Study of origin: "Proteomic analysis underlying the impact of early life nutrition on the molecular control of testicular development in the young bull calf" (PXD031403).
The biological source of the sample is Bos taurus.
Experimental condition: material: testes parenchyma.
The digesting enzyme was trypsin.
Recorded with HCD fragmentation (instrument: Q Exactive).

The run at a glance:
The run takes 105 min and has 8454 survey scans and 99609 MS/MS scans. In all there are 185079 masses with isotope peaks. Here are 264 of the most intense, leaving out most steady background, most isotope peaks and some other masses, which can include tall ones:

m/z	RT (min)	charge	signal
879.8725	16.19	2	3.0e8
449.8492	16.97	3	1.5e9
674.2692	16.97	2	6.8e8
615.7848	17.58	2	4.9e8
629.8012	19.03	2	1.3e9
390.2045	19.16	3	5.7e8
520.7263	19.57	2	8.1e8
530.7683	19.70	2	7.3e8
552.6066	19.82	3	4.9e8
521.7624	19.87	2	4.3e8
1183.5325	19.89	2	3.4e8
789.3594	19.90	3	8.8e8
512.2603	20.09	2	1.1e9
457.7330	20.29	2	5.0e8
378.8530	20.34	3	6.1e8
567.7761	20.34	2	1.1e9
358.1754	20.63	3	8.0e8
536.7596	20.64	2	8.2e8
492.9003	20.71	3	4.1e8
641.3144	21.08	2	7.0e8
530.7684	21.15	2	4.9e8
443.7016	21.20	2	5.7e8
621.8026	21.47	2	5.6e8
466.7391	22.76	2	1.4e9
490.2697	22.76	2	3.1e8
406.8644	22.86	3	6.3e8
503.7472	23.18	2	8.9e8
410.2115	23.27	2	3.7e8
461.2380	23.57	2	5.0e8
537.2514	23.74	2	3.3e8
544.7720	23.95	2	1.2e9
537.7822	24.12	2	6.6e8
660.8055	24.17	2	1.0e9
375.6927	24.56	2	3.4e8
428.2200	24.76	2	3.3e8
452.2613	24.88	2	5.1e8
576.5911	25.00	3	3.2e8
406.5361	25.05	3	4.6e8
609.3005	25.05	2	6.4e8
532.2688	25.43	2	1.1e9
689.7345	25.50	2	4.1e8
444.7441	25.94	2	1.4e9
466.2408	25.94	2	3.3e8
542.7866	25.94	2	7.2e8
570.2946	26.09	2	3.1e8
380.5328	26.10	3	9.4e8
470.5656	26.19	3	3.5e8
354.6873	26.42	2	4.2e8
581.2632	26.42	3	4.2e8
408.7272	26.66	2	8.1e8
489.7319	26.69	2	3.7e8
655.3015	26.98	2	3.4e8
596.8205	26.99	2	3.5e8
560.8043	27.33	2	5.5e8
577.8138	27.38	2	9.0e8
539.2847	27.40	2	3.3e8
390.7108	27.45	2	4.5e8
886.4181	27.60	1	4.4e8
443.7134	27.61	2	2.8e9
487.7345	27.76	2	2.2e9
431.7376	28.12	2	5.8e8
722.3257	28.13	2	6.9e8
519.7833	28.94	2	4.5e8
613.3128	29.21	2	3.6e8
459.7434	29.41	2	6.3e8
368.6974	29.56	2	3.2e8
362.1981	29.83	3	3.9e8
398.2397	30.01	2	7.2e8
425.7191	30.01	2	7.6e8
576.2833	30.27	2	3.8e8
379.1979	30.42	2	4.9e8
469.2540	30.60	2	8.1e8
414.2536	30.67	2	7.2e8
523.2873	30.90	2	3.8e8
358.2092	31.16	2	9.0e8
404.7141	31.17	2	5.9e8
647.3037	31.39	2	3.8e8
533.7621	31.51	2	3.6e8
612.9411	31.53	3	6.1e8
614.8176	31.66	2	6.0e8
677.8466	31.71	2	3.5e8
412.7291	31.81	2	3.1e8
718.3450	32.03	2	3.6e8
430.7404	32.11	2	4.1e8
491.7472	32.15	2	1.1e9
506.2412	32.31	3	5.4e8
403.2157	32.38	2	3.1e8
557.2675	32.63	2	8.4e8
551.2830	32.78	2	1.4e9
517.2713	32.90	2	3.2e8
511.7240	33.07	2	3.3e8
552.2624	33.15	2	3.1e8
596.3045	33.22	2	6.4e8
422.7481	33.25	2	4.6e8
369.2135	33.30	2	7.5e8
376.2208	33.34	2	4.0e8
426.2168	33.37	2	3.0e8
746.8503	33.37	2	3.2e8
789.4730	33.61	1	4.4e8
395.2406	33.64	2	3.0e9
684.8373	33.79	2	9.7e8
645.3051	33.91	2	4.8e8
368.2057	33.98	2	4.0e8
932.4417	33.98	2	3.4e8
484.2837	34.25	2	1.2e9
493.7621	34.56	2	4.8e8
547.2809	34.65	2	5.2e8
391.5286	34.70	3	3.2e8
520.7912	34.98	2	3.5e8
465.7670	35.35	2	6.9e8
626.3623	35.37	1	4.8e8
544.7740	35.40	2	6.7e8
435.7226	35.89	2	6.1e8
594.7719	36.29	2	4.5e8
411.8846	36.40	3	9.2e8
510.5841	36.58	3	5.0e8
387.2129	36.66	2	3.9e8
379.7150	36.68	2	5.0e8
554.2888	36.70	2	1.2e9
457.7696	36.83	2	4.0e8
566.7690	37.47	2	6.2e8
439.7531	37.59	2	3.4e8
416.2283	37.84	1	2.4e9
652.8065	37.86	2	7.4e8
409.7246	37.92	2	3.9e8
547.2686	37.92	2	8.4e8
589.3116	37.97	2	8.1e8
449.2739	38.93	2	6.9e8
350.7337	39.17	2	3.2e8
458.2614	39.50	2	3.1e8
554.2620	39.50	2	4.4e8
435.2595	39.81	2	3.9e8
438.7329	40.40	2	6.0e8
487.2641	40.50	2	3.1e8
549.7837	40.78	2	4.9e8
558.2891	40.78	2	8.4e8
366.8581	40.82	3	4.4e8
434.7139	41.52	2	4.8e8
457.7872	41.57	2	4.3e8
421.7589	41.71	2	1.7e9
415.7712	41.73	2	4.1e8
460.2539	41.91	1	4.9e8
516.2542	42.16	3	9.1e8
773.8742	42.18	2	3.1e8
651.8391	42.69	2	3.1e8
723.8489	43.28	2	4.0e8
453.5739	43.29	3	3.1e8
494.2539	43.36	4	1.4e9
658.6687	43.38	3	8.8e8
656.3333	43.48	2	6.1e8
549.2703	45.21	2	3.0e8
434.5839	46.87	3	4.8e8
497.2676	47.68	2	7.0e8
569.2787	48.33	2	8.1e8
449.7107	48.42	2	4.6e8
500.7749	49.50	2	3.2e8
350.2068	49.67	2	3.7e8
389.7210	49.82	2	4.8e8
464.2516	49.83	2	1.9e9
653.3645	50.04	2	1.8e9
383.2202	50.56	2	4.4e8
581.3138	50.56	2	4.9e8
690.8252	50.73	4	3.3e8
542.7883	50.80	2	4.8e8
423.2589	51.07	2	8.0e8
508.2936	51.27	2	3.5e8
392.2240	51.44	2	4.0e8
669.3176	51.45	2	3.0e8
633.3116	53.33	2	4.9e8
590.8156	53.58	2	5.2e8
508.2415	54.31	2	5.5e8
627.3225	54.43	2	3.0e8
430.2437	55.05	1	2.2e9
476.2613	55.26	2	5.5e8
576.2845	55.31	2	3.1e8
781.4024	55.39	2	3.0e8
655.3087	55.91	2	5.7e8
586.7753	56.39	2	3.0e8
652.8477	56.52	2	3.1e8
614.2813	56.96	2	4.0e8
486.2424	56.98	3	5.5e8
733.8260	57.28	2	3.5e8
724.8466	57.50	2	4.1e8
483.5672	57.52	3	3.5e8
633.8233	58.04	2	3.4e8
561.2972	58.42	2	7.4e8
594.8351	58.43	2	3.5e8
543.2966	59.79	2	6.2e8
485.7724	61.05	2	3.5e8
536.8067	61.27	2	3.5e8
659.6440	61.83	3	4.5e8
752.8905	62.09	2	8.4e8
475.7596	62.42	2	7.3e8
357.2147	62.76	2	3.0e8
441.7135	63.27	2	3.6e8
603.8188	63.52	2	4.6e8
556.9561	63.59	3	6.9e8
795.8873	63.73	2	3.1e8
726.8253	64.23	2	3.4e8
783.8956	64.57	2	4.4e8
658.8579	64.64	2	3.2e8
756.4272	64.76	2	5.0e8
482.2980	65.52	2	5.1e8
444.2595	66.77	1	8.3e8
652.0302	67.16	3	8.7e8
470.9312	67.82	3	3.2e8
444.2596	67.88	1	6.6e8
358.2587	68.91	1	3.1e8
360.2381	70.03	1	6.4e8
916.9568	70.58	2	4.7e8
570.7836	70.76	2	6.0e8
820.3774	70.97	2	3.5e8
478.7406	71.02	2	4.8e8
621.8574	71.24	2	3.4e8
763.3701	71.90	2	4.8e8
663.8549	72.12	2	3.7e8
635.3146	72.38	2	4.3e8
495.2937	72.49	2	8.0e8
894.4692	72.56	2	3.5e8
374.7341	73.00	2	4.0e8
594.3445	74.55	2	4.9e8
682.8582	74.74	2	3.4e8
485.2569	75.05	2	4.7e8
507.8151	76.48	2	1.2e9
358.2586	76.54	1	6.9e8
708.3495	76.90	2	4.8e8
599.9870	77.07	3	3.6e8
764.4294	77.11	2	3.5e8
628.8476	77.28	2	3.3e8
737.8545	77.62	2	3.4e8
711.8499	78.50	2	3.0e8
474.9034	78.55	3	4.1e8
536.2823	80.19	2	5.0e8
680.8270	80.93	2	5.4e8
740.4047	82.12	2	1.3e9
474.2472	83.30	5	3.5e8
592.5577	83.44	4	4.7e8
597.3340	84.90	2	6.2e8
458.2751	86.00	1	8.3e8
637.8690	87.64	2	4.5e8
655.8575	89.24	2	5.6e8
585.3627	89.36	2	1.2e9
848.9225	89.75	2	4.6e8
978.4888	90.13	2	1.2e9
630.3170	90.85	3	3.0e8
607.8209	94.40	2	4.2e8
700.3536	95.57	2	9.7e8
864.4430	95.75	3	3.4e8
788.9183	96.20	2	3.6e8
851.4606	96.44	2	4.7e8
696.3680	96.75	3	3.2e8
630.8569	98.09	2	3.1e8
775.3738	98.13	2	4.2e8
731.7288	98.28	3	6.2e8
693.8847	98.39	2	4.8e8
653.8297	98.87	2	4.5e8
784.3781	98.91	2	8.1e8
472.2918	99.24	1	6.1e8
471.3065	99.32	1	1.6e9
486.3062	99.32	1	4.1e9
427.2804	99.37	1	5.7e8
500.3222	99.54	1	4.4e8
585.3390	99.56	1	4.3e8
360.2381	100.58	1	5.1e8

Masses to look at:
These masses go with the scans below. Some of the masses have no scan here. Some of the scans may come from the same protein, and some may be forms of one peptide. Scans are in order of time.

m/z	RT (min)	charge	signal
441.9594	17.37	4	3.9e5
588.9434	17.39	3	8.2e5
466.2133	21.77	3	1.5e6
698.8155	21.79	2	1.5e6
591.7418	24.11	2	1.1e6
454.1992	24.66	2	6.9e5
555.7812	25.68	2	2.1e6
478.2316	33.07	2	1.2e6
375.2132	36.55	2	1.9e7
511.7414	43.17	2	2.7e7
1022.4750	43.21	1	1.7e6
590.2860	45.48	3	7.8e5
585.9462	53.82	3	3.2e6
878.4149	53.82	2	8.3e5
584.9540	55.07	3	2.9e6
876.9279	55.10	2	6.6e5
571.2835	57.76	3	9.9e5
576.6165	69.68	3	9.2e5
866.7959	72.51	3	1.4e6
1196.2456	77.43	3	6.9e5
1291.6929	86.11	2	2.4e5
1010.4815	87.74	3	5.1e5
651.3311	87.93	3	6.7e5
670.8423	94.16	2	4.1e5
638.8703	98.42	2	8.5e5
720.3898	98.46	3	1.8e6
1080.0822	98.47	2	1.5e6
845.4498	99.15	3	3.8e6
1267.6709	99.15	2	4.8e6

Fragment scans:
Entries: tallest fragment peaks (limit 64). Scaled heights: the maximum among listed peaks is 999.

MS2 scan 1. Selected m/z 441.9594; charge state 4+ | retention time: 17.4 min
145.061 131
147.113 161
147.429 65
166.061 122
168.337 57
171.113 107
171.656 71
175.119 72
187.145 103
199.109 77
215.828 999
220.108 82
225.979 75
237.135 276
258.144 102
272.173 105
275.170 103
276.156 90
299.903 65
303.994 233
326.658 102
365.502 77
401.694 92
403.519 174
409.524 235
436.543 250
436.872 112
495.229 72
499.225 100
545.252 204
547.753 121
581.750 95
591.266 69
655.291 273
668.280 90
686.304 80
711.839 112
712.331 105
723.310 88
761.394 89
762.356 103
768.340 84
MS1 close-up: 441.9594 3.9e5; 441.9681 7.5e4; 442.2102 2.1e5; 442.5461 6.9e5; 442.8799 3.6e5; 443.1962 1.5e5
Peak labels: 147.113 (y1 +K), 276.156 (y2 +E), 723.310 (y7), 499.225 (y9²⁺ +HH), 547.753 (y10²⁺ +P), 365.502 (y10³⁺), 591.266 (y11²⁺ +S), 655.291 (y13²⁺ +GA), 711.839 (y14²⁺ +L), 762.356 (y15²⁺ +T), 145.061 (b2 +GS), 258.144 (y2-H2O)
Top hit: GSPTLGASPHHSSSGEEK - 99%
Source protein: Rab11 family-interacting protein 5 (RAB11FIP5, E1BNE5)

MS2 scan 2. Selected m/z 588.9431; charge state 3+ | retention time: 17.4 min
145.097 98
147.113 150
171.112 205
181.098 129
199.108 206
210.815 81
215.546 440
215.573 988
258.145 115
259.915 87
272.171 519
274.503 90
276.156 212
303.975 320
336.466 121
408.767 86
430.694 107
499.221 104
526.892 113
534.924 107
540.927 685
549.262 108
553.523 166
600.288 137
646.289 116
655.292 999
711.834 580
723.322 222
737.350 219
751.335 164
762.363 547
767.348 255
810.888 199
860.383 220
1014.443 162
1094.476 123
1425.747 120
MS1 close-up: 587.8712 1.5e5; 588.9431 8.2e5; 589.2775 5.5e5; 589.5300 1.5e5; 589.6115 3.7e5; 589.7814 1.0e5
Same neutral mass as scan 1, at another charge and at about the same time. The peaks in common include that scan's y1, y2, y7, y9²⁺, y13²⁺, y14²⁺ and y15²⁺.
Peak labels: 147.113 (y1 +K), 276.156 (y2 +E), 549.262 (y5 +SGE), 723.322 (y7 +SS), 860.383 (y8 +H), 430.694 (y8²⁺), 499.221 (y9²⁺ +H), 1094.476 (y10 +P), 655.292 (y13²⁺ +GAS), 711.834 (y14²⁺ +L), 762.363 (y15²⁺ +T), 810.888 (y16²⁺ +P), 540.927 (y16³⁺), 258.145 (y2-H2O), 646.289 (y13-H2O²⁺), 171.112 (LG internal), 181.098 (PT-H2O internal), 199.108 (PT internal)
Top hit: GSPTLGASPHHSSSGEEK - 99%
Source protein: Rab11 family-interacting protein 5 (RAB11FIP5, E1BNE5)

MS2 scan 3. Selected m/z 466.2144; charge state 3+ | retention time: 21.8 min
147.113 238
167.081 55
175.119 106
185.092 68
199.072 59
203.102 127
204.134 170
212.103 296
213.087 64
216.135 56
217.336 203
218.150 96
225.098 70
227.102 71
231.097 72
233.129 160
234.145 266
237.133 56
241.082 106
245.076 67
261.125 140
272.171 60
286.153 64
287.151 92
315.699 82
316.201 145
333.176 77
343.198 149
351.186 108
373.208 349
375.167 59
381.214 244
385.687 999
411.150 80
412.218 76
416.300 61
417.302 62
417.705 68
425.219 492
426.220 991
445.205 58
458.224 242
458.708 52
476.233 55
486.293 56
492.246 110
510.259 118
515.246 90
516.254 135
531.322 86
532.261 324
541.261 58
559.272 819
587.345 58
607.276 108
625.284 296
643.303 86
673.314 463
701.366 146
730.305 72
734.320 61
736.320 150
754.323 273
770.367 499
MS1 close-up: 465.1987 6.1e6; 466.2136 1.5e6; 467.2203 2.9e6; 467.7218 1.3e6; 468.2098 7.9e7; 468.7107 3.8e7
Peak labels: 147.113 (y1 +K), 234.145 (y2 +S), 381.214 (y3 +F), 510.259 (y4 +E), 625.284 (y5 +D), 754.323 (y6 +E), 343.198 (b3 +KVD), 458.224 (b4 +D), 515.246 (b5 +G), 643.303 (b6 +Q), 216.135 (y2-H2O), 492.246 (y4-H2O), 607.276 (y5-H2O), 736.320 (y6-H2O)
Top hit: KVDDGQEDEFSK - 99%
Source protein: MAP7 domain containing 3 (A0AAA9RTL1)

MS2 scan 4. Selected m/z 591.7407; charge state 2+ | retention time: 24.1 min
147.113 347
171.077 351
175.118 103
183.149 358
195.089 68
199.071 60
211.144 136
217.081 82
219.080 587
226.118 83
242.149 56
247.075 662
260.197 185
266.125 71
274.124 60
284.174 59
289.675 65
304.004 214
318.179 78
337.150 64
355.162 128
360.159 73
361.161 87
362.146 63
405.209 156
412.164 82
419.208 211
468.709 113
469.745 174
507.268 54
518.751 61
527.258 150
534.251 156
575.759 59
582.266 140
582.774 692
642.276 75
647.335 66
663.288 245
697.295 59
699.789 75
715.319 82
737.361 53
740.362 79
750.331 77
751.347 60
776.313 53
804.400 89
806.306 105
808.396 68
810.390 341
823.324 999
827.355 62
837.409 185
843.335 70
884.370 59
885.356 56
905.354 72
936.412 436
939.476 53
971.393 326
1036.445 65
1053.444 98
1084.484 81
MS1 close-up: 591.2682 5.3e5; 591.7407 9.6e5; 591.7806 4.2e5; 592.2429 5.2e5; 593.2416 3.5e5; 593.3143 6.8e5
Peak labels: 147.113 (y1 +K), 318.179 (y3 +GN), 405.209 (y4 +S), 534.251 (y5 +E), 663.288 (y6 +E), 823.324 (y7 +C(+57.02)), 412.164 (y7²⁺), 936.412 (y8 +I), 468.709 (y8²⁺), 247.075 (b2 +DM), 360.159 (b3 +I), 806.306 (y7-NH3), 219.080 (a2)
Top hit: DMIC(+57.02)EESGNK - 99%
Source protein: MAP7 domain containing 3 (A0AAA9RTL1)

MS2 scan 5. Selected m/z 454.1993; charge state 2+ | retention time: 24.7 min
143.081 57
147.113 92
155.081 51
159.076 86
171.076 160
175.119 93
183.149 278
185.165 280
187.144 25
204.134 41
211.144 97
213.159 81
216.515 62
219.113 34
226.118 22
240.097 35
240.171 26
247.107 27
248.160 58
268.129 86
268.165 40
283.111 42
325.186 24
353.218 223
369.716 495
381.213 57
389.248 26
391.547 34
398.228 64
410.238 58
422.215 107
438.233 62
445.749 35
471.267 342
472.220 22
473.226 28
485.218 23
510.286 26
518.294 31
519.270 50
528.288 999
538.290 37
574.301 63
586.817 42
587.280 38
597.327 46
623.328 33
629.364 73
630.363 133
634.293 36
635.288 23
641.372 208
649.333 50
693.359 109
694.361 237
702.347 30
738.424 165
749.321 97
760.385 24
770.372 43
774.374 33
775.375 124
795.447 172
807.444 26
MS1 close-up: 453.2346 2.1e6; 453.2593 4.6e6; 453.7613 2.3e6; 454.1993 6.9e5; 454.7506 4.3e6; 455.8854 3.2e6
Peak labels: 175.119 (y1 +R), 519.270 (y4 +SWA), 634.293 (y5 +D), 749.321 (y6 +D), 159.076 (b2 +SA)
Top hit: SADDSWAR - 90%
Source protein: Rab11 family-interacting protein 5 (RAB11FIP5, E1BNE5)

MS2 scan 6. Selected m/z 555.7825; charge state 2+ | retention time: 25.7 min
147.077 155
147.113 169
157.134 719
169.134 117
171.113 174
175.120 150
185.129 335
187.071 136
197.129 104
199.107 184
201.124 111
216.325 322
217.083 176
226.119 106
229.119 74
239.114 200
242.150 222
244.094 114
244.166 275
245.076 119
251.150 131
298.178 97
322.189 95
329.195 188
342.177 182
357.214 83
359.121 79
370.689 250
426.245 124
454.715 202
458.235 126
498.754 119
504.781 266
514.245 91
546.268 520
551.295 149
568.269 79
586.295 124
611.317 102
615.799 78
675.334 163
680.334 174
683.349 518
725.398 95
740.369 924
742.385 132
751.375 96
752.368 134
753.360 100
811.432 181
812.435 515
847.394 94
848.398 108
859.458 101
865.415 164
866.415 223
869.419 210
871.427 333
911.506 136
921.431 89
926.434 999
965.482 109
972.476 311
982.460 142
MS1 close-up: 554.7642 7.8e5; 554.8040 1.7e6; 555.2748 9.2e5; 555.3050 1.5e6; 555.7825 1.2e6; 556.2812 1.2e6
Peak labels: 175.120 (y1 +R), 329.195 (y3 +GP), 458.235 (y4 +E), 586.295 (y6 +GA), 683.349 (y7 +P), 342.177 (y7²⁺), 740.369 (y8 +G), 370.689 (y8²⁺), 869.419 (y9 +E), 926.434 (y10 +G), 185.129 (b2 +AL), 242.150 (b3 +G), 454.715 (y10-H2O²⁺), 157.134 (a2), 226.119 (PGA internal), 244.094 (GEG internal)
Top hit: ALGEGPGAEGPR - 99%
Source protein: Transcription intermediary factor 1-beta (TRIM28, E1BJG5)

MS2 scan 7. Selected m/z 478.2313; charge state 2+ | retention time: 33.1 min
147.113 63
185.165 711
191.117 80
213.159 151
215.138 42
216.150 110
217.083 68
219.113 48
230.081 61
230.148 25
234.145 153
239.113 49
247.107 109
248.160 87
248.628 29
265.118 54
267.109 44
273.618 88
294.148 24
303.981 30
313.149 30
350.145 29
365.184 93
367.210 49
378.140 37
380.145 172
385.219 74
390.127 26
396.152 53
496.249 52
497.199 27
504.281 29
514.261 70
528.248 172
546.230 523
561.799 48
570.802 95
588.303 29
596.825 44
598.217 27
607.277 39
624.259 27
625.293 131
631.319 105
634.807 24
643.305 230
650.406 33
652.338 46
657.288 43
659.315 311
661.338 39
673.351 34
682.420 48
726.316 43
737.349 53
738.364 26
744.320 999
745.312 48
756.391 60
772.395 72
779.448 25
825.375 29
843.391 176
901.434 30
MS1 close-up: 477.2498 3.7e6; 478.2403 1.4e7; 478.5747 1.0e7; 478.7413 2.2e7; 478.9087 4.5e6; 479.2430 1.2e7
Peak labels: 147.113 (y1 +K), 294.148 (y2 +M(+15.99)), 624.259 (y5 +NTD), 737.349 (y6 +L), 219.113 (b2 +AF), 230.148 (y2-CH4SO), 673.351 (y6-CH4SO), 191.117 (a2)
Top hit: AFLNTDM(+15.99)K - 90%
Source protein: MAP7 domain containing 3 (A0AAA9RTL1)
Likely also present: LVSEYMSK/2 at m/z 478.74, with 213.159 (b2), 234.145 (y2), 365.184 (y3), 528.248 (y4), 657.288 (y5), 744.320 (y6), 843.391 (y7)

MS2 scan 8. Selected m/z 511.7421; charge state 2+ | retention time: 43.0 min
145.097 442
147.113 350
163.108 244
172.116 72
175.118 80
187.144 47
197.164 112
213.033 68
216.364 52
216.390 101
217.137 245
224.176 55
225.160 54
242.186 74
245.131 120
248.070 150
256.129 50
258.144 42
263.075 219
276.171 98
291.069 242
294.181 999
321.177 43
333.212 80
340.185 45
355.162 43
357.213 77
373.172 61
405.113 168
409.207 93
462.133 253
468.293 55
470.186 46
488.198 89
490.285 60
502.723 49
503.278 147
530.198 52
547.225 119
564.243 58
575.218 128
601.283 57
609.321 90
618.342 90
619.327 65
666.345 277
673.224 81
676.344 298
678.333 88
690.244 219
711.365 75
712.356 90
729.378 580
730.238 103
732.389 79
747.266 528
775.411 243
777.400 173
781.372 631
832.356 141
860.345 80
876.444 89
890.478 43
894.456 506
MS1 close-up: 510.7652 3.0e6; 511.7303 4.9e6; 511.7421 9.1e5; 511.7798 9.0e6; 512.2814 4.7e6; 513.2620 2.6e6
Peak labels: 175.118 (y1 +R), 490.285 (y4 +MLA), 619.327 (y5 +E), 676.344 (y6 +G), 775.411 (y7 +V), 248.070 (b2 +SC(+57.02))
Top hit: SC(+57.02)VGEMLAR - 90%
Source protein: Steroid 17-alpha-hydroxylase/17,20 lyase (CYP17A1, P05185)
Likely also present: DIKEKDFK/2 at m/z 511.78, with 147.113 (y1), 294.181 (y2), 357.213 (b3), 409.207 (y3), 666.345 (y5), 729.378 (b6), 876.444 (b7)

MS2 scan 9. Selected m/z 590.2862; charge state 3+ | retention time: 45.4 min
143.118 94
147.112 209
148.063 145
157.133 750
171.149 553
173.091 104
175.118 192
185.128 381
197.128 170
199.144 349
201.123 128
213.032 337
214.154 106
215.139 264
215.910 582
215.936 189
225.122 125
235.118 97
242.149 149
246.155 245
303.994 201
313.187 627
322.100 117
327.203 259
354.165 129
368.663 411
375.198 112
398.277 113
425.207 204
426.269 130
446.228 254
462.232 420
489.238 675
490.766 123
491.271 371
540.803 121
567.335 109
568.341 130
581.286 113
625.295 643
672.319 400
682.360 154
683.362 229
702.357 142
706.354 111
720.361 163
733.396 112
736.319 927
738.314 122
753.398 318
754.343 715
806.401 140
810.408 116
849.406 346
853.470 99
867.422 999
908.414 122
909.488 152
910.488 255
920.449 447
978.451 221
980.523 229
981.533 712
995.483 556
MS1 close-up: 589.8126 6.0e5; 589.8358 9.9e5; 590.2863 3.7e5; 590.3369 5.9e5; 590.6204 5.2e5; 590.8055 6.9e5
Peak labels: 147.112 (y1 +K), 736.319 (y6), 368.663 (y6²⁺), 720.361 (b7), 849.406 (b8 +E), 425.207 (b8²⁺), 920.449 (b9 +A), 672.319 (y6-CH4SO), 702.357 (b7-H2O)
Top hit: EHPAVSVEALPEESM(+15.99)K - 90%
Source protein: MAP7 domain containing 3 (A0AAA9RTL1)

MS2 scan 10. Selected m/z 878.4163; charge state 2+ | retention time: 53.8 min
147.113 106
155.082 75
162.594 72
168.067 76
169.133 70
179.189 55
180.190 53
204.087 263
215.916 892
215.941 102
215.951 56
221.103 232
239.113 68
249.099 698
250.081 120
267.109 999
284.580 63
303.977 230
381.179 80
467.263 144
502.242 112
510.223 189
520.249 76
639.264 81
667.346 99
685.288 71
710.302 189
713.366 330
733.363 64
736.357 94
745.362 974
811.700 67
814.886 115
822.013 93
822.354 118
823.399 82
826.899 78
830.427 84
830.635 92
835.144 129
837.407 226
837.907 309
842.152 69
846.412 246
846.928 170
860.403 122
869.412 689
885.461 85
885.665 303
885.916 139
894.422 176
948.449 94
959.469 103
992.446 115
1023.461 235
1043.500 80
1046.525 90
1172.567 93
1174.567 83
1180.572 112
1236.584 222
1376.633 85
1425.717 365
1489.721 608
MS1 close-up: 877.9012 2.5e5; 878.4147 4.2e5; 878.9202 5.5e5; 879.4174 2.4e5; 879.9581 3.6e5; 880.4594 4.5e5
Peak labels: 147.113 (y1 +K), 381.179 (y3 +SM(+15.99)), 510.223 (y4 +E), 639.264 (y5 +E), 710.302 (y6 +A), 894.422 (y8 +AL), 1023.461 (y9 +E), 1236.584 (y11 +NV), 1489.721 (y14 +PGV), 745.362 (y14²⁺), 267.109 (b2 +EH), 520.249 (b5 +PGV), 733.363 (b7 +NV), 1046.525 (b10 +EAL), 830.427 (y8-CH4SO), 959.469 (y9-CH4SO), 1425.717 (y14-CH4SO), 713.366 (y14-CH4SO²⁺), 736.357 (y14-H2O²⁺), 249.099 (b2-H2O), 502.242 (b5-H2O), 239.113 (a2), 846.412 (p-CH4SO²⁺), 869.412 (p-H2O²⁺), 155.082 (PG internal), 467.263 (PGVNV internal)
Top hit: EHPGVNVEALAEESM(+15.99)K - 99%
Source protein: MAP7 domain containing 3 (A0AAA9RTL1)

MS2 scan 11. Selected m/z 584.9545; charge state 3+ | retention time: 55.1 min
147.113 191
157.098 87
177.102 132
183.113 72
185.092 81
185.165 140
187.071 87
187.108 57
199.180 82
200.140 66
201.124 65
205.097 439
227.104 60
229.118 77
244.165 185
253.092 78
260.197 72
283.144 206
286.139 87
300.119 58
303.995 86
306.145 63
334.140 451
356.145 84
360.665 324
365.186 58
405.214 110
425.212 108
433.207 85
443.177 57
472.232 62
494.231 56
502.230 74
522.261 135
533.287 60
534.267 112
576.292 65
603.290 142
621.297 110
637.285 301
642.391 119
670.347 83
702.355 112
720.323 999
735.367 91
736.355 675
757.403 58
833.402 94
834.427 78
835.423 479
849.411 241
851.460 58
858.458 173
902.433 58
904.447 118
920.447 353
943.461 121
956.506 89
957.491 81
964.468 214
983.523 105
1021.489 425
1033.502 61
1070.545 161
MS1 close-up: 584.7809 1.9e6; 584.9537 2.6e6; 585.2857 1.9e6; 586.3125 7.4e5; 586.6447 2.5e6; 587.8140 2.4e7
Against scan 9, the neutral mass is about 16.00 Da lighter. Recurring here: scan 9's b8, b8²⁺, b9 and y1. Shifted by that mass, divided by the ion's charge: that scan's y6 to 720.323, y6²⁺ to 360.665.
Peak labels: 147.113 (y1 +K), 365.186 (y3 +SM), 494.231 (y4 +E), 720.323 (y6 +PE), 360.665 (y6²⁺), 833.402 (y7 +L), 904.447 (y8 +A), 534.267 (b5), 621.297 (b6 +S), 849.411 (b8 +VE), 425.212 (b8²⁺), 920.447 (b9 +A), 735.367 (y14-NH3²⁺), 603.290 (b6-H2O), 702.355 (b7-H2O), 902.433 (b9-H2O), 356.145 (PEE internal), 443.177 (PEES internal)
Top hit: EHPAVSVEALPEESMK - 99%
Source protein: MAP7 domain containing 3 (A0AAA9RTL1)

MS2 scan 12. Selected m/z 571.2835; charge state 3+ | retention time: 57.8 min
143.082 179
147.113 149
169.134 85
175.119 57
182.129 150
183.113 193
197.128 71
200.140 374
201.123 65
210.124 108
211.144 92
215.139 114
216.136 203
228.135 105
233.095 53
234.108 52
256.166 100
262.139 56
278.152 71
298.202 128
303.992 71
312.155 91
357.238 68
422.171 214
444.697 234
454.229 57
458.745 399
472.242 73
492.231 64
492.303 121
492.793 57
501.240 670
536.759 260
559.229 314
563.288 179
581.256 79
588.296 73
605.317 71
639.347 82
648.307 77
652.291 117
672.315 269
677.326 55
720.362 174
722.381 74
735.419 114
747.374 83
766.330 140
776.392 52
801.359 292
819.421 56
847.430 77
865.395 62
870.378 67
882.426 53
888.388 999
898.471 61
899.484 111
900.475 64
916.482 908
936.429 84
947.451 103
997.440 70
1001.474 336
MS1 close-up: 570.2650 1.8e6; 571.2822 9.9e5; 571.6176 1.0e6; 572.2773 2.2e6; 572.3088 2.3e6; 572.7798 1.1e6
Peak labels: 147.113 (y1 +K), 581.256 (y5), 652.291 (y6 +A), 648.307 (b6), 747.374 (b7 +V), 947.451 (b9 +EA), 588.296 (y6-CH4SO)
Top hit: EHPAVNVEALAEASM(+15.99)K - 90%
Source protein: MAP7 domain containing 3 (A0AAA9RTL1)

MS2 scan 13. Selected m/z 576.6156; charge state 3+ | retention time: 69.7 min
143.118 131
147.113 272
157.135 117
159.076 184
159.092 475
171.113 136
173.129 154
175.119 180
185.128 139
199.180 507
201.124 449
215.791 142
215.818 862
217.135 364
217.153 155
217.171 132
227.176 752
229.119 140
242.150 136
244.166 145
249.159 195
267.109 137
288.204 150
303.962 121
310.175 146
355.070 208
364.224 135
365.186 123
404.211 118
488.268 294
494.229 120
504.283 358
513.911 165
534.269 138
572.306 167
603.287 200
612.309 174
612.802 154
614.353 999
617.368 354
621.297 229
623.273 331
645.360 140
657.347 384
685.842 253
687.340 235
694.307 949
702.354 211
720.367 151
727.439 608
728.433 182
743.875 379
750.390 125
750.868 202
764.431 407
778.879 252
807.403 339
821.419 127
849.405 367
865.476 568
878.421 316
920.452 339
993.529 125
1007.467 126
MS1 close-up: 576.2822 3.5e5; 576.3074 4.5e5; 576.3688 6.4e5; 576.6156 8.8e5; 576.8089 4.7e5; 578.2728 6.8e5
Peak labels: 147.113 (y1 +K), 365.186 (y3 +SM), 494.229 (y4 +E), 623.273 (y5 +E), 694.307 (y6 +A), 807.403 (y7 +L), 878.421 (y8 +A), 1007.467 (y9 +E), 267.109 (b2 +EH), 534.269 (b5 +PAV), 621.297 (b6 +S), 720.367 (b7 +V), 849.405 (b8 +E), 920.452 (b9 +A), 603.287 (b6-H2O), 702.354 (b7-H2O), 821.419 (a8)
Top hit: EHPAVSVEALAEESMK as its M+1 isotope - 99%
Source protein: MAP7 domain containing 3 (A0AAA9RTL1)

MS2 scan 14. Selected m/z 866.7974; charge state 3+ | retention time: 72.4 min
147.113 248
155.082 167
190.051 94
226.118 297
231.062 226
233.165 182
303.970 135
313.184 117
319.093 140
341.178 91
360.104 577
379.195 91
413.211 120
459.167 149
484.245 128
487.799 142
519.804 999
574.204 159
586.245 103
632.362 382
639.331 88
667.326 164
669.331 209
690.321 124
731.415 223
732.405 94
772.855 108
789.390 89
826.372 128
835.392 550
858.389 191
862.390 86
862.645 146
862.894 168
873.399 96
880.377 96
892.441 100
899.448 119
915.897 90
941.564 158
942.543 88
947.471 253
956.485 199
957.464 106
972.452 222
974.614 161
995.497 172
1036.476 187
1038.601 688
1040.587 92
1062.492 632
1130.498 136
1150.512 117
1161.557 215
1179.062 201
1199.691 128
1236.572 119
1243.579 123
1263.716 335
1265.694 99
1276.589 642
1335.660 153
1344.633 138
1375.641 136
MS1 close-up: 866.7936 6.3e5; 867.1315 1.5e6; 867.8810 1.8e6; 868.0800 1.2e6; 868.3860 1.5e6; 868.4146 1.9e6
Peak labels: 147.113 (y1 +K), 731.415 (y7), 941.564 (y9 +PL), 1038.601 (y10 +P), 519.804 (y10²⁺), 1263.716 (y13 +PGA), 632.362 (y13²⁺), 413.211 (b6), 484.245 (b7 +A), 669.331 (b9 +GQ), 995.497 (b13), 1236.572 (b16 +PSG), 1335.660 (b17 +V), 1161.557 (b15-H2O), 226.118 (PGA internal)
Top hit: GAAAAAAGQPGTAPSGVPGAPPLPGM(+15.99)AIVK - 90%
Source protein: Transcription intermediary factor 1-beta (TRIM28, E1BJG5)

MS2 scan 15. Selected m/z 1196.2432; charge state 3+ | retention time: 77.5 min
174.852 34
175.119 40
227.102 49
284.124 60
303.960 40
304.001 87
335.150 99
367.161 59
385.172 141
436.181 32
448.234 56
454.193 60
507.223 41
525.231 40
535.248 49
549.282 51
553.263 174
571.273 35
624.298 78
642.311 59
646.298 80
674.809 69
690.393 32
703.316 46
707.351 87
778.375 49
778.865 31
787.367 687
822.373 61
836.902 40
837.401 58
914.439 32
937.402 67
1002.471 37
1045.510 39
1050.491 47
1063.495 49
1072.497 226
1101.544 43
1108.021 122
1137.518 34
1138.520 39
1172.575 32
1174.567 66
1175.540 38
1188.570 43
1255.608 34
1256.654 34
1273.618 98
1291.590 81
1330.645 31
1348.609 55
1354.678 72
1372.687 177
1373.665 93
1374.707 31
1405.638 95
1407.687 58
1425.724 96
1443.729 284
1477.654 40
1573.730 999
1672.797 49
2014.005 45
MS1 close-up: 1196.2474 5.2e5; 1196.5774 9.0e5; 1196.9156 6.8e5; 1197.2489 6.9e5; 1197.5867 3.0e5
Peak labels: 175.119 (y1 +R), 335.150 (y2 +C(+57.02)), 448.234 (y3 +I), 549.282 (y4 +T), 707.351 (y6 +SA), 822.373 (y7 +D), 937.402 (y8 +D), 1050.491 (y9 +L), 1137.518 (y10 +S), 1291.590 (y12 +PG), 646.298 (y12²⁺), 1348.609 (y13 +G), 674.809 (y13²⁺), 1405.638 (y14 +G), 703.316 (y14²⁺), 1573.730 (y16 +PA), 787.367 (y16²⁺), 1672.797 (y17 +V), 836.902 (y17²⁺), 1072.497 (y22²⁺), 1108.021 (y23²⁺ +A), 1045.510 (b12), 1174.567 (b13 +E), 1273.618 (b14 +V), 1372.687 (b15 +V), 1443.729 (b16 +A), 2014.005 (b22), 778.865 (y16-NH3²⁺), 1063.495 (y22-H2O²⁺), 1255.608 (b14-H2O), 1354.678 (b15-H2O), 1425.724 (b16-H2O), 227.102 (PE internal), 284.124 (PEG internal), 385.172 (PEGT internal), 571.273 (PEGTSV internal), 837.401 (y17²⁺ 13C), 1138.520 (y10 13C)
Top hit: LASPSGSTSSGLEVVAPEGTSVPAGGPGSLDDSATIC(+57.02)R - 99%
Source protein: Transcription intermediary factor 1-beta (TRIM28, E1BJG5)

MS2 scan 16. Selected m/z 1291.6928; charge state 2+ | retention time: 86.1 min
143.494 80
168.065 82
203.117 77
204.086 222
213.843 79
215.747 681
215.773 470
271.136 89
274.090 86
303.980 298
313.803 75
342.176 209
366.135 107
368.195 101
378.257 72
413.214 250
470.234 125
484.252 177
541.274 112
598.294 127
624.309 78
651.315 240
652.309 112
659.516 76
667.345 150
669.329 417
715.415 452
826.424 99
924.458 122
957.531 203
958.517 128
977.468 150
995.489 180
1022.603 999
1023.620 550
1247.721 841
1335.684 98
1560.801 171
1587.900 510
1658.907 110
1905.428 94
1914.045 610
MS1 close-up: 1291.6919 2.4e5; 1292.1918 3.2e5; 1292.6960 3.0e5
Compared with scan 14, the neutral mass is about 16.00 Da lighter. Recurring here: that scan's b6, b7, b9, b13 and b17. Moved by the same mass: scan 14's y7 to 715.415, y10 to 1022.603, y13 to 1247.721.
Peak labels: 715.415 (y7), 1022.603 (y10 +PPL), 1247.721 (y13 +PGA), 1587.900 (y17), 1658.907 (y18 +A), 1914.045 (y21 +PGT), 957.531 (y21²⁺), 271.136 (b4), 342.176 (b5 +A), 413.214 (b6 +A), 484.252 (b7 +A), 541.274 (b8 +G), 669.329 (b9 +Q), 924.458 (b12 +PGT), 995.489 (b13 +A), 1335.684 (b17), 1560.801 (b20 +PGA), 651.315 (b9-H2O), 652.309 (b9-NH3), 977.468 (b13-H2O)
Top hit: GAAAAAAGQPGTAPSGVPGAPPLPGMAIVK - 90%
Source protein: Transcription intermediary factor 1-beta (TRIM28, E1BJG5)

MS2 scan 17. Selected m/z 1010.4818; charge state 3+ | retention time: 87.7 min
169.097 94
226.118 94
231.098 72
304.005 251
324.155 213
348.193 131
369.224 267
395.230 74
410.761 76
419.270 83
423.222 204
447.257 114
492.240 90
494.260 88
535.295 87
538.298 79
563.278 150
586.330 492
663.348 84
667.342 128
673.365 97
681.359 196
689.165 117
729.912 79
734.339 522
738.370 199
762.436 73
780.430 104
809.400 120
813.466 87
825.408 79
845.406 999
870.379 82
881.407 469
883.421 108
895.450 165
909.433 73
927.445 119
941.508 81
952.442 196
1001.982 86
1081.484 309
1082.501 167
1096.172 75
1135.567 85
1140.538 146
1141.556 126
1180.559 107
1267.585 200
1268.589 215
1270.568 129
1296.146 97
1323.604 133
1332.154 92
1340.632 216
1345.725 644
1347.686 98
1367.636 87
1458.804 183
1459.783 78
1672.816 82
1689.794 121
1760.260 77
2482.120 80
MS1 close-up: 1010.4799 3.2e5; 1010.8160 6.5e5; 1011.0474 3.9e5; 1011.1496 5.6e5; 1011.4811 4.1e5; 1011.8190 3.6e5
Peak labels: 734.339 (y6), 881.407 (y7 +F), 952.442 (y8 +A), 1081.484 (y9 +E), 1180.559 (y10 +V), 1267.585 (y11 +S), 1689.794 (y15), 845.406 (y15²⁺), 927.445 (b9), 1140.538 (b11 +NV), 1340.632 (b13 +EA), 909.433 (b9-H2O), 1323.604 (b13-NH3), 324.155 (PPE internal), 423.222 (PPEV internal), 538.298 (PQVNV internal), 667.342 (PQVNVE internal), 1268.589 (y11 13C)
Top hit: ASLDESPQVNVEAPPEVSVEAFPEETMK - 90%
Source protein: MAP7 domain containing 3 (A0AAA9RTL1)

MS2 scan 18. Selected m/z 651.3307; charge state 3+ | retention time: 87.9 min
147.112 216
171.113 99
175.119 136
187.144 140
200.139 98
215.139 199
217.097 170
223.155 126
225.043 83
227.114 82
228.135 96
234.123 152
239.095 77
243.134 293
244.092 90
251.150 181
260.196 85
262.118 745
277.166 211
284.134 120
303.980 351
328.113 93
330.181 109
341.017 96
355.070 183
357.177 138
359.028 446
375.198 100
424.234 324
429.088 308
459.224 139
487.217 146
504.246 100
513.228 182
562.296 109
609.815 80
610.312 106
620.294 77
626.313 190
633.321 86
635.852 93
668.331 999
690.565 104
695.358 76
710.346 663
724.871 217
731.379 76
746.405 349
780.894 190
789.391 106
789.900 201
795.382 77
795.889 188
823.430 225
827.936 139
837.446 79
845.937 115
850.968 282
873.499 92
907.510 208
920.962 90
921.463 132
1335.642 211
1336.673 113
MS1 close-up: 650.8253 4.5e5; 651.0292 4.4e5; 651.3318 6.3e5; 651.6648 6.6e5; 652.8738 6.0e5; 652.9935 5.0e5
Peak labels: 227.114 (y2 +HA), 284.134 (y3 +G), 710.346 (y7), 823.430 (y8 +L), 562.296 (y11²⁺ +DGK), 1335.642 (y13 +PD), 668.331 (y13²⁺), 724.871 (y14²⁺ +I), 789.391 (y15²⁺ +E), 845.937 (y16²⁺ +L), 262.118 (b2 +FN), 375.198 (b3 +L), 504.246 (b4 +E), 487.217 (b4-NH3), 234.123 (a2), 328.113 (PDD internal), 357.177 (NLE internal), 513.228 (PDDGK internal), 626.313 (PDDGKL internal)
Top hit: FNLEIPDDGKLPSLEGHA - 99%
Source protein: Steroid 17-alpha-hydroxylase/17,20 lyase (CYP17A1, P05185)

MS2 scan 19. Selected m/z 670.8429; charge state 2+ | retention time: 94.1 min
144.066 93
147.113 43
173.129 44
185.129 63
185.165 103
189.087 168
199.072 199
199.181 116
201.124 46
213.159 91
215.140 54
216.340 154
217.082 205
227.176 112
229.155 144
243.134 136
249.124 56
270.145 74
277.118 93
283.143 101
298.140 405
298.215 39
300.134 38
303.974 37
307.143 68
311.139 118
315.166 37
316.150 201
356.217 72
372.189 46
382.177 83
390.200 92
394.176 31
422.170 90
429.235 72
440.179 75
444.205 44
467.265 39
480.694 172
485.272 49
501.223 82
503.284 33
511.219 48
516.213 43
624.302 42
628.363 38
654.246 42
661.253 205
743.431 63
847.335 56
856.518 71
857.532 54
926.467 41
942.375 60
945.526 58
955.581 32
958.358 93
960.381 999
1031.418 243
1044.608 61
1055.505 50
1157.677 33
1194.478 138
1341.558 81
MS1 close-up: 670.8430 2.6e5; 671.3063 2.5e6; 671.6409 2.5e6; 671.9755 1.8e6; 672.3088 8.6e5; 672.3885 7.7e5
Peak labels: 147.113 (y1 +K), 926.467 (y8), 1055.505 (y9 +E)
Top hit: VSVETFLEASMK - 90%
Source protein: MAP7 domain containing 3 (A0AAA9RTL1)
Likely also present: LGGSAVISLEGKPL/2 at m/z 670.89, with 229.155 (y2), 315.166 (b4), 485.272 (b6), 743.431 (y7), 856.518 (y8), 955.581 (y9)

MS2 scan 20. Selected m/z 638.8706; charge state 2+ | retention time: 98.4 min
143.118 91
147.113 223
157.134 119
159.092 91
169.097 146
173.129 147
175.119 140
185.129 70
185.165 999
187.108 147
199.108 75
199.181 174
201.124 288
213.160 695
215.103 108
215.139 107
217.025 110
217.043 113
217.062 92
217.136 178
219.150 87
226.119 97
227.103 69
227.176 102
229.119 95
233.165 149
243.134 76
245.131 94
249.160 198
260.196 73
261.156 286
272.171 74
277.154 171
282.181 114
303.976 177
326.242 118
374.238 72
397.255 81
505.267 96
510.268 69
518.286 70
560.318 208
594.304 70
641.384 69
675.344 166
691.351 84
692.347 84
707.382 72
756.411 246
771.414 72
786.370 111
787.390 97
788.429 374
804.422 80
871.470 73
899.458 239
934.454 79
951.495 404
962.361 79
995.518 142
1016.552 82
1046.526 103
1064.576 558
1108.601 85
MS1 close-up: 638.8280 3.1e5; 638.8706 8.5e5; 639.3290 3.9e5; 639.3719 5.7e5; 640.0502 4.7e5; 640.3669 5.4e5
Peak labels: 147.113 (y1 +K), 261.156 (y2 +N), 374.238 (y3 +I), 560.318 (y4 +W), 675.344 (y5 +D), 788.429 (y6 +L), 951.495 (y7 +Y), 1064.576 (y8 +L), 213.160 (b2 +VI), 326.242 (b3 +L), 771.414 (y6-NH3), 934.454 (y7-NH3), 185.165 (a2), 199.181 (IL-CO internal), 201.124 (LD-CO internal), 227.176 (IL internal), 229.119 (LD internal), 249.160 (LY-CO internal), 277.154 (LY internal), 505.267 (LYLD internal), 159.092 (imm W)
Top hit: VILYLDWINK - 99%
Source protein: tissue kallikrein (KLK1, Q6H320)

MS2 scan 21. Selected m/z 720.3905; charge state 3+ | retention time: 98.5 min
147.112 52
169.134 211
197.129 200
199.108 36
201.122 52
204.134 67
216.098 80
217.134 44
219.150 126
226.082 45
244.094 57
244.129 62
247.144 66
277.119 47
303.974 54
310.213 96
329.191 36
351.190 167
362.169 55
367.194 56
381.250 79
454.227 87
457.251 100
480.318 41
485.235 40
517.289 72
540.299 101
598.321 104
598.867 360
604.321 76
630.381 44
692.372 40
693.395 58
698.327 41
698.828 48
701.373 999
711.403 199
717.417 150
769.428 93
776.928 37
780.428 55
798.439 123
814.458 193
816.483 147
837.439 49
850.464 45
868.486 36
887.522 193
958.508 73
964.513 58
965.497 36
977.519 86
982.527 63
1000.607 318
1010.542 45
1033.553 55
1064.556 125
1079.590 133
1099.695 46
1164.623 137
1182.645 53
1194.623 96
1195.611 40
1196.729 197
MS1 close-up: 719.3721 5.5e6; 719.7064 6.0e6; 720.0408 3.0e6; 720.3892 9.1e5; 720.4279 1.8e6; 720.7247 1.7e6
Peak labels: 329.191 (y3 +GPR), 457.251 (y5 +GA), 604.321 (y6 +F), 701.373 (y7 +P), 351.190 (y7²⁺), 814.458 (y8 +L), 977.519 (y9 +Y), 1064.556 (y10 +S), 199.108 (b2 +PT), 485.235 (b5 +GTQ), 598.321 (b6 +L), 711.403 (b7 +I), 798.439 (b8 +S), 982.527 (b10 +PS), 1182.645 (b12 +LS), 693.395 (b7-H2O), 780.428 (b8-H2O), 964.513 (b10-H2O), 965.497 (b10-NH3), 1164.623 (b12-H2O), 201.122 (IS internal)
Top hit: PTGTQLISPSLSYLPFGAGPR - 99%
Source protein: Steroid 17-alpha-hydroxylase/17,20 lyase (CYP17A1, P05185)

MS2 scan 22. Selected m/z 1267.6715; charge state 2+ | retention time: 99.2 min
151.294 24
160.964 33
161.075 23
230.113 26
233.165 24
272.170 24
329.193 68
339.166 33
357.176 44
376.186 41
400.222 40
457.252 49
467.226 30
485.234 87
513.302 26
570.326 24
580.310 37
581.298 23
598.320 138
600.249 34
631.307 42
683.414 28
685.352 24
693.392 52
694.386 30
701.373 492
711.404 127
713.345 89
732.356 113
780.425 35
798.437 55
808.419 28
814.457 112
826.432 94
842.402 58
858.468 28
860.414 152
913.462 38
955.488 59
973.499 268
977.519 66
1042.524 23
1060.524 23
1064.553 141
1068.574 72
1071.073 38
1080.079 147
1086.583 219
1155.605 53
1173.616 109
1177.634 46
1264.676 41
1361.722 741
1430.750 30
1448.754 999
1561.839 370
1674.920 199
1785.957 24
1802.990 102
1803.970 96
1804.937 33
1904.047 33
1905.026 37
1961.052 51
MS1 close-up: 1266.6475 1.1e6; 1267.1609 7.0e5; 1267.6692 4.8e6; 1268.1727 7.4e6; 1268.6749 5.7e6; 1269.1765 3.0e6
Compared with scan 21, this peptide measures about 375.18 Da heavier. Recurring here: scan 21's y3, y5, y7, y8, y9 and y10. Moved by the same mass: that scan's b5 to 860.414 (b8 here), b6 to 973.499 (b9 here), b7 to 1086.583 (b10 here), b8 to 1173.616 (b11 here).
Peak labels: 272.170 (y2 +PR), 329.193 (y3 +G), 457.252 (y5 +GA), 701.373 (y7 +PF), 814.457 (y8 +L), 977.519 (y9 +Y), 1064.553 (y10 +S), 1177.634 (y11 +L), 1264.676 (y12 +S), 1361.722 (y13 +P), 1448.754 (y14 +S), 1561.839 (y15 +I), 1674.920 (y16 +L), 1802.990 (y17 +Q), 1961.052 (y19 +GT), 1080.079 (y21²⁺ +PT), 376.186 (b3 +FLD), 631.307 (b6 +PTG), 732.356 (b7 +T), 860.414 (b8 +Q), 973.499 (b9 +L), 1086.583 (b10 +I), 1173.616 (b11 +S), 1430.750 (y14-H2O), 1785.957 (y17-NH3), 1071.073 (y21-H2O²⁺), 842.402 (b8-H2O), 955.488 (b9-H2O), 1068.574 (b10-H2O), 1155.605 (b11-H2O), 233.165 (a2), 230.113 (TQ internal), 357.176 (PTGT internal), 400.222 (GTQL internal), 485.234 (PTGTQ internal), 598.320 (PTGTQL internal)
Top hit: FLDPTGTQLISPSLSYLPFGAGPR - 99%
Source protein: Steroid 17-alpha-hydroxylase/17,20 lyase (CYP17A1, P05185)

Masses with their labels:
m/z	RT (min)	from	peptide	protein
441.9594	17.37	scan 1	GSPTLGASPHHSSSGEEK	RAB11FIP5
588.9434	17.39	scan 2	GSPTLGASPHHSSSGEEK	RAB11FIP5
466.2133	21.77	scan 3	KVDDGQEDEFSK	MAP7 domain containing 3 (A0AAA9RTL1)
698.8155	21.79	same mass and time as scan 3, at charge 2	KVDDGQEDEFSK	MAP7 domain containing 3 (A0AAA9RTL1)
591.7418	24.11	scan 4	DMIC(+57.02)EESGNK	MAP7 domain containing 3 (A0AAA9RTL1)
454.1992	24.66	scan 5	SADDSWAR	RAB11FIP5
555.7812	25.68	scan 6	ALGEGPGAEGPR	TRIM28
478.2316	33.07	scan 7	AFLNTDM(+15.99)K	MAP7 domain containing 3 (A0AAA9RTL1)
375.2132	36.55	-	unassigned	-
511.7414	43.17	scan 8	SC(+57.02)VGEMLAR	CYP17A1
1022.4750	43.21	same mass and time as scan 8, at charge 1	SC(+57.02)VGEMLAR	CYP17A1
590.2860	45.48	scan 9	EHPAVSVEALPEESM(+15.99)K	MAP7 domain containing 3 (A0AAA9RTL1)
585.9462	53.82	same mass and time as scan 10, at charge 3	EHPGVNVEALAEESM(+15.99)K	MAP7 domain containing 3 (A0AAA9RTL1)
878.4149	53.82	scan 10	EHPGVNVEALAEESM(+15.99)K	MAP7 domain containing 3 (A0AAA9RTL1)
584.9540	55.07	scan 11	EHPAVSVEALPEESMK	MAP7 domain containing 3 (A0AAA9RTL1)
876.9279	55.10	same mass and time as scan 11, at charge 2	EHPAVSVEALPEESMK	MAP7 domain containing 3 (A0AAA9RTL1)
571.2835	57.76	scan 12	EHPAVNVEALAEASM(+15.99)K	MAP7 domain containing 3 (A0AAA9RTL1)
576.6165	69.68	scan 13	EHPAVSVEALAEESMK as its M+1 isotope	MAP7 domain containing 3 (A0AAA9RTL1)
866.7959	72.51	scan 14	GAAAAAAGQPGTAPSGVPGAPPLPGM(+15.99)AIVK	TRIM28
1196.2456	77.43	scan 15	LASPSGSTSSGLEVVAPEGTSVPAGGPGSLDDSATIC(+57.02)R	TRIM28
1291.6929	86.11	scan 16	GAAAAAAGQPGTAPSGVPGAPPLPGMAIVK	TRIM28
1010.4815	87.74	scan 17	ASLDESPQVNVEAPPEVSVEAFPEETMK	MAP7 domain containing 3 (A0AAA9RTL1)
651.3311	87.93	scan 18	FNLEIPDDGKLPSLEGHA	CYP17A1
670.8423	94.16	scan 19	VSVETFLEASMK	MAP7 domain containing 3 (A0AAA9RTL1)
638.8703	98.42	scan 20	VILYLDWINK	KLK1
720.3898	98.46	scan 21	PTGTQLISPSLSYLPFGAGPR	CYP17A1
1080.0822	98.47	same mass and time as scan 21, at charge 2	PTGTQLISPSLSYLPFGAGPR	CYP17A1
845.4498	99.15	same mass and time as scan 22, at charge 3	FLDPTGTQLISPSLSYLPFGAGPR	CYP17A1
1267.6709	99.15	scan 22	FLDPTGTQLISPSLSYLPFGAGPR	CYP17A1

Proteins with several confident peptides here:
- Scans 1, 2 and 5: 2 peptides of Rab11 family-interacting protein 5 (RAB11FIP5, E1BNE5). These scans cover residues 382-389 and 487-504 of its 1317 residues.
- Scans 3, 4, 7, 9, 10, 11, 12, 13, 17 and 19: 9 peptides of MAP7 domain containing 3 (A0AAA9RTL1). These scans cover residues 118-145, 150-177, 194-225, 258-273, 549-558, 605-616 and 728-735 of its 848 residues.
- Scans 6, 14, 15 and 16: 3 peptides of Transcription intermediary factor 1-beta (TRIM28, E1BJG5). These scans cover residues 528-557 and 583-632 of its 838 residues.
- Scans 8, 18, 21 and 22: 4 peptides of Steroid 17-alpha-hydroxylase/17,20 lyase (CYP17A1, P05185). These scans cover residues 417-449 and 463-480 of its 509 residues.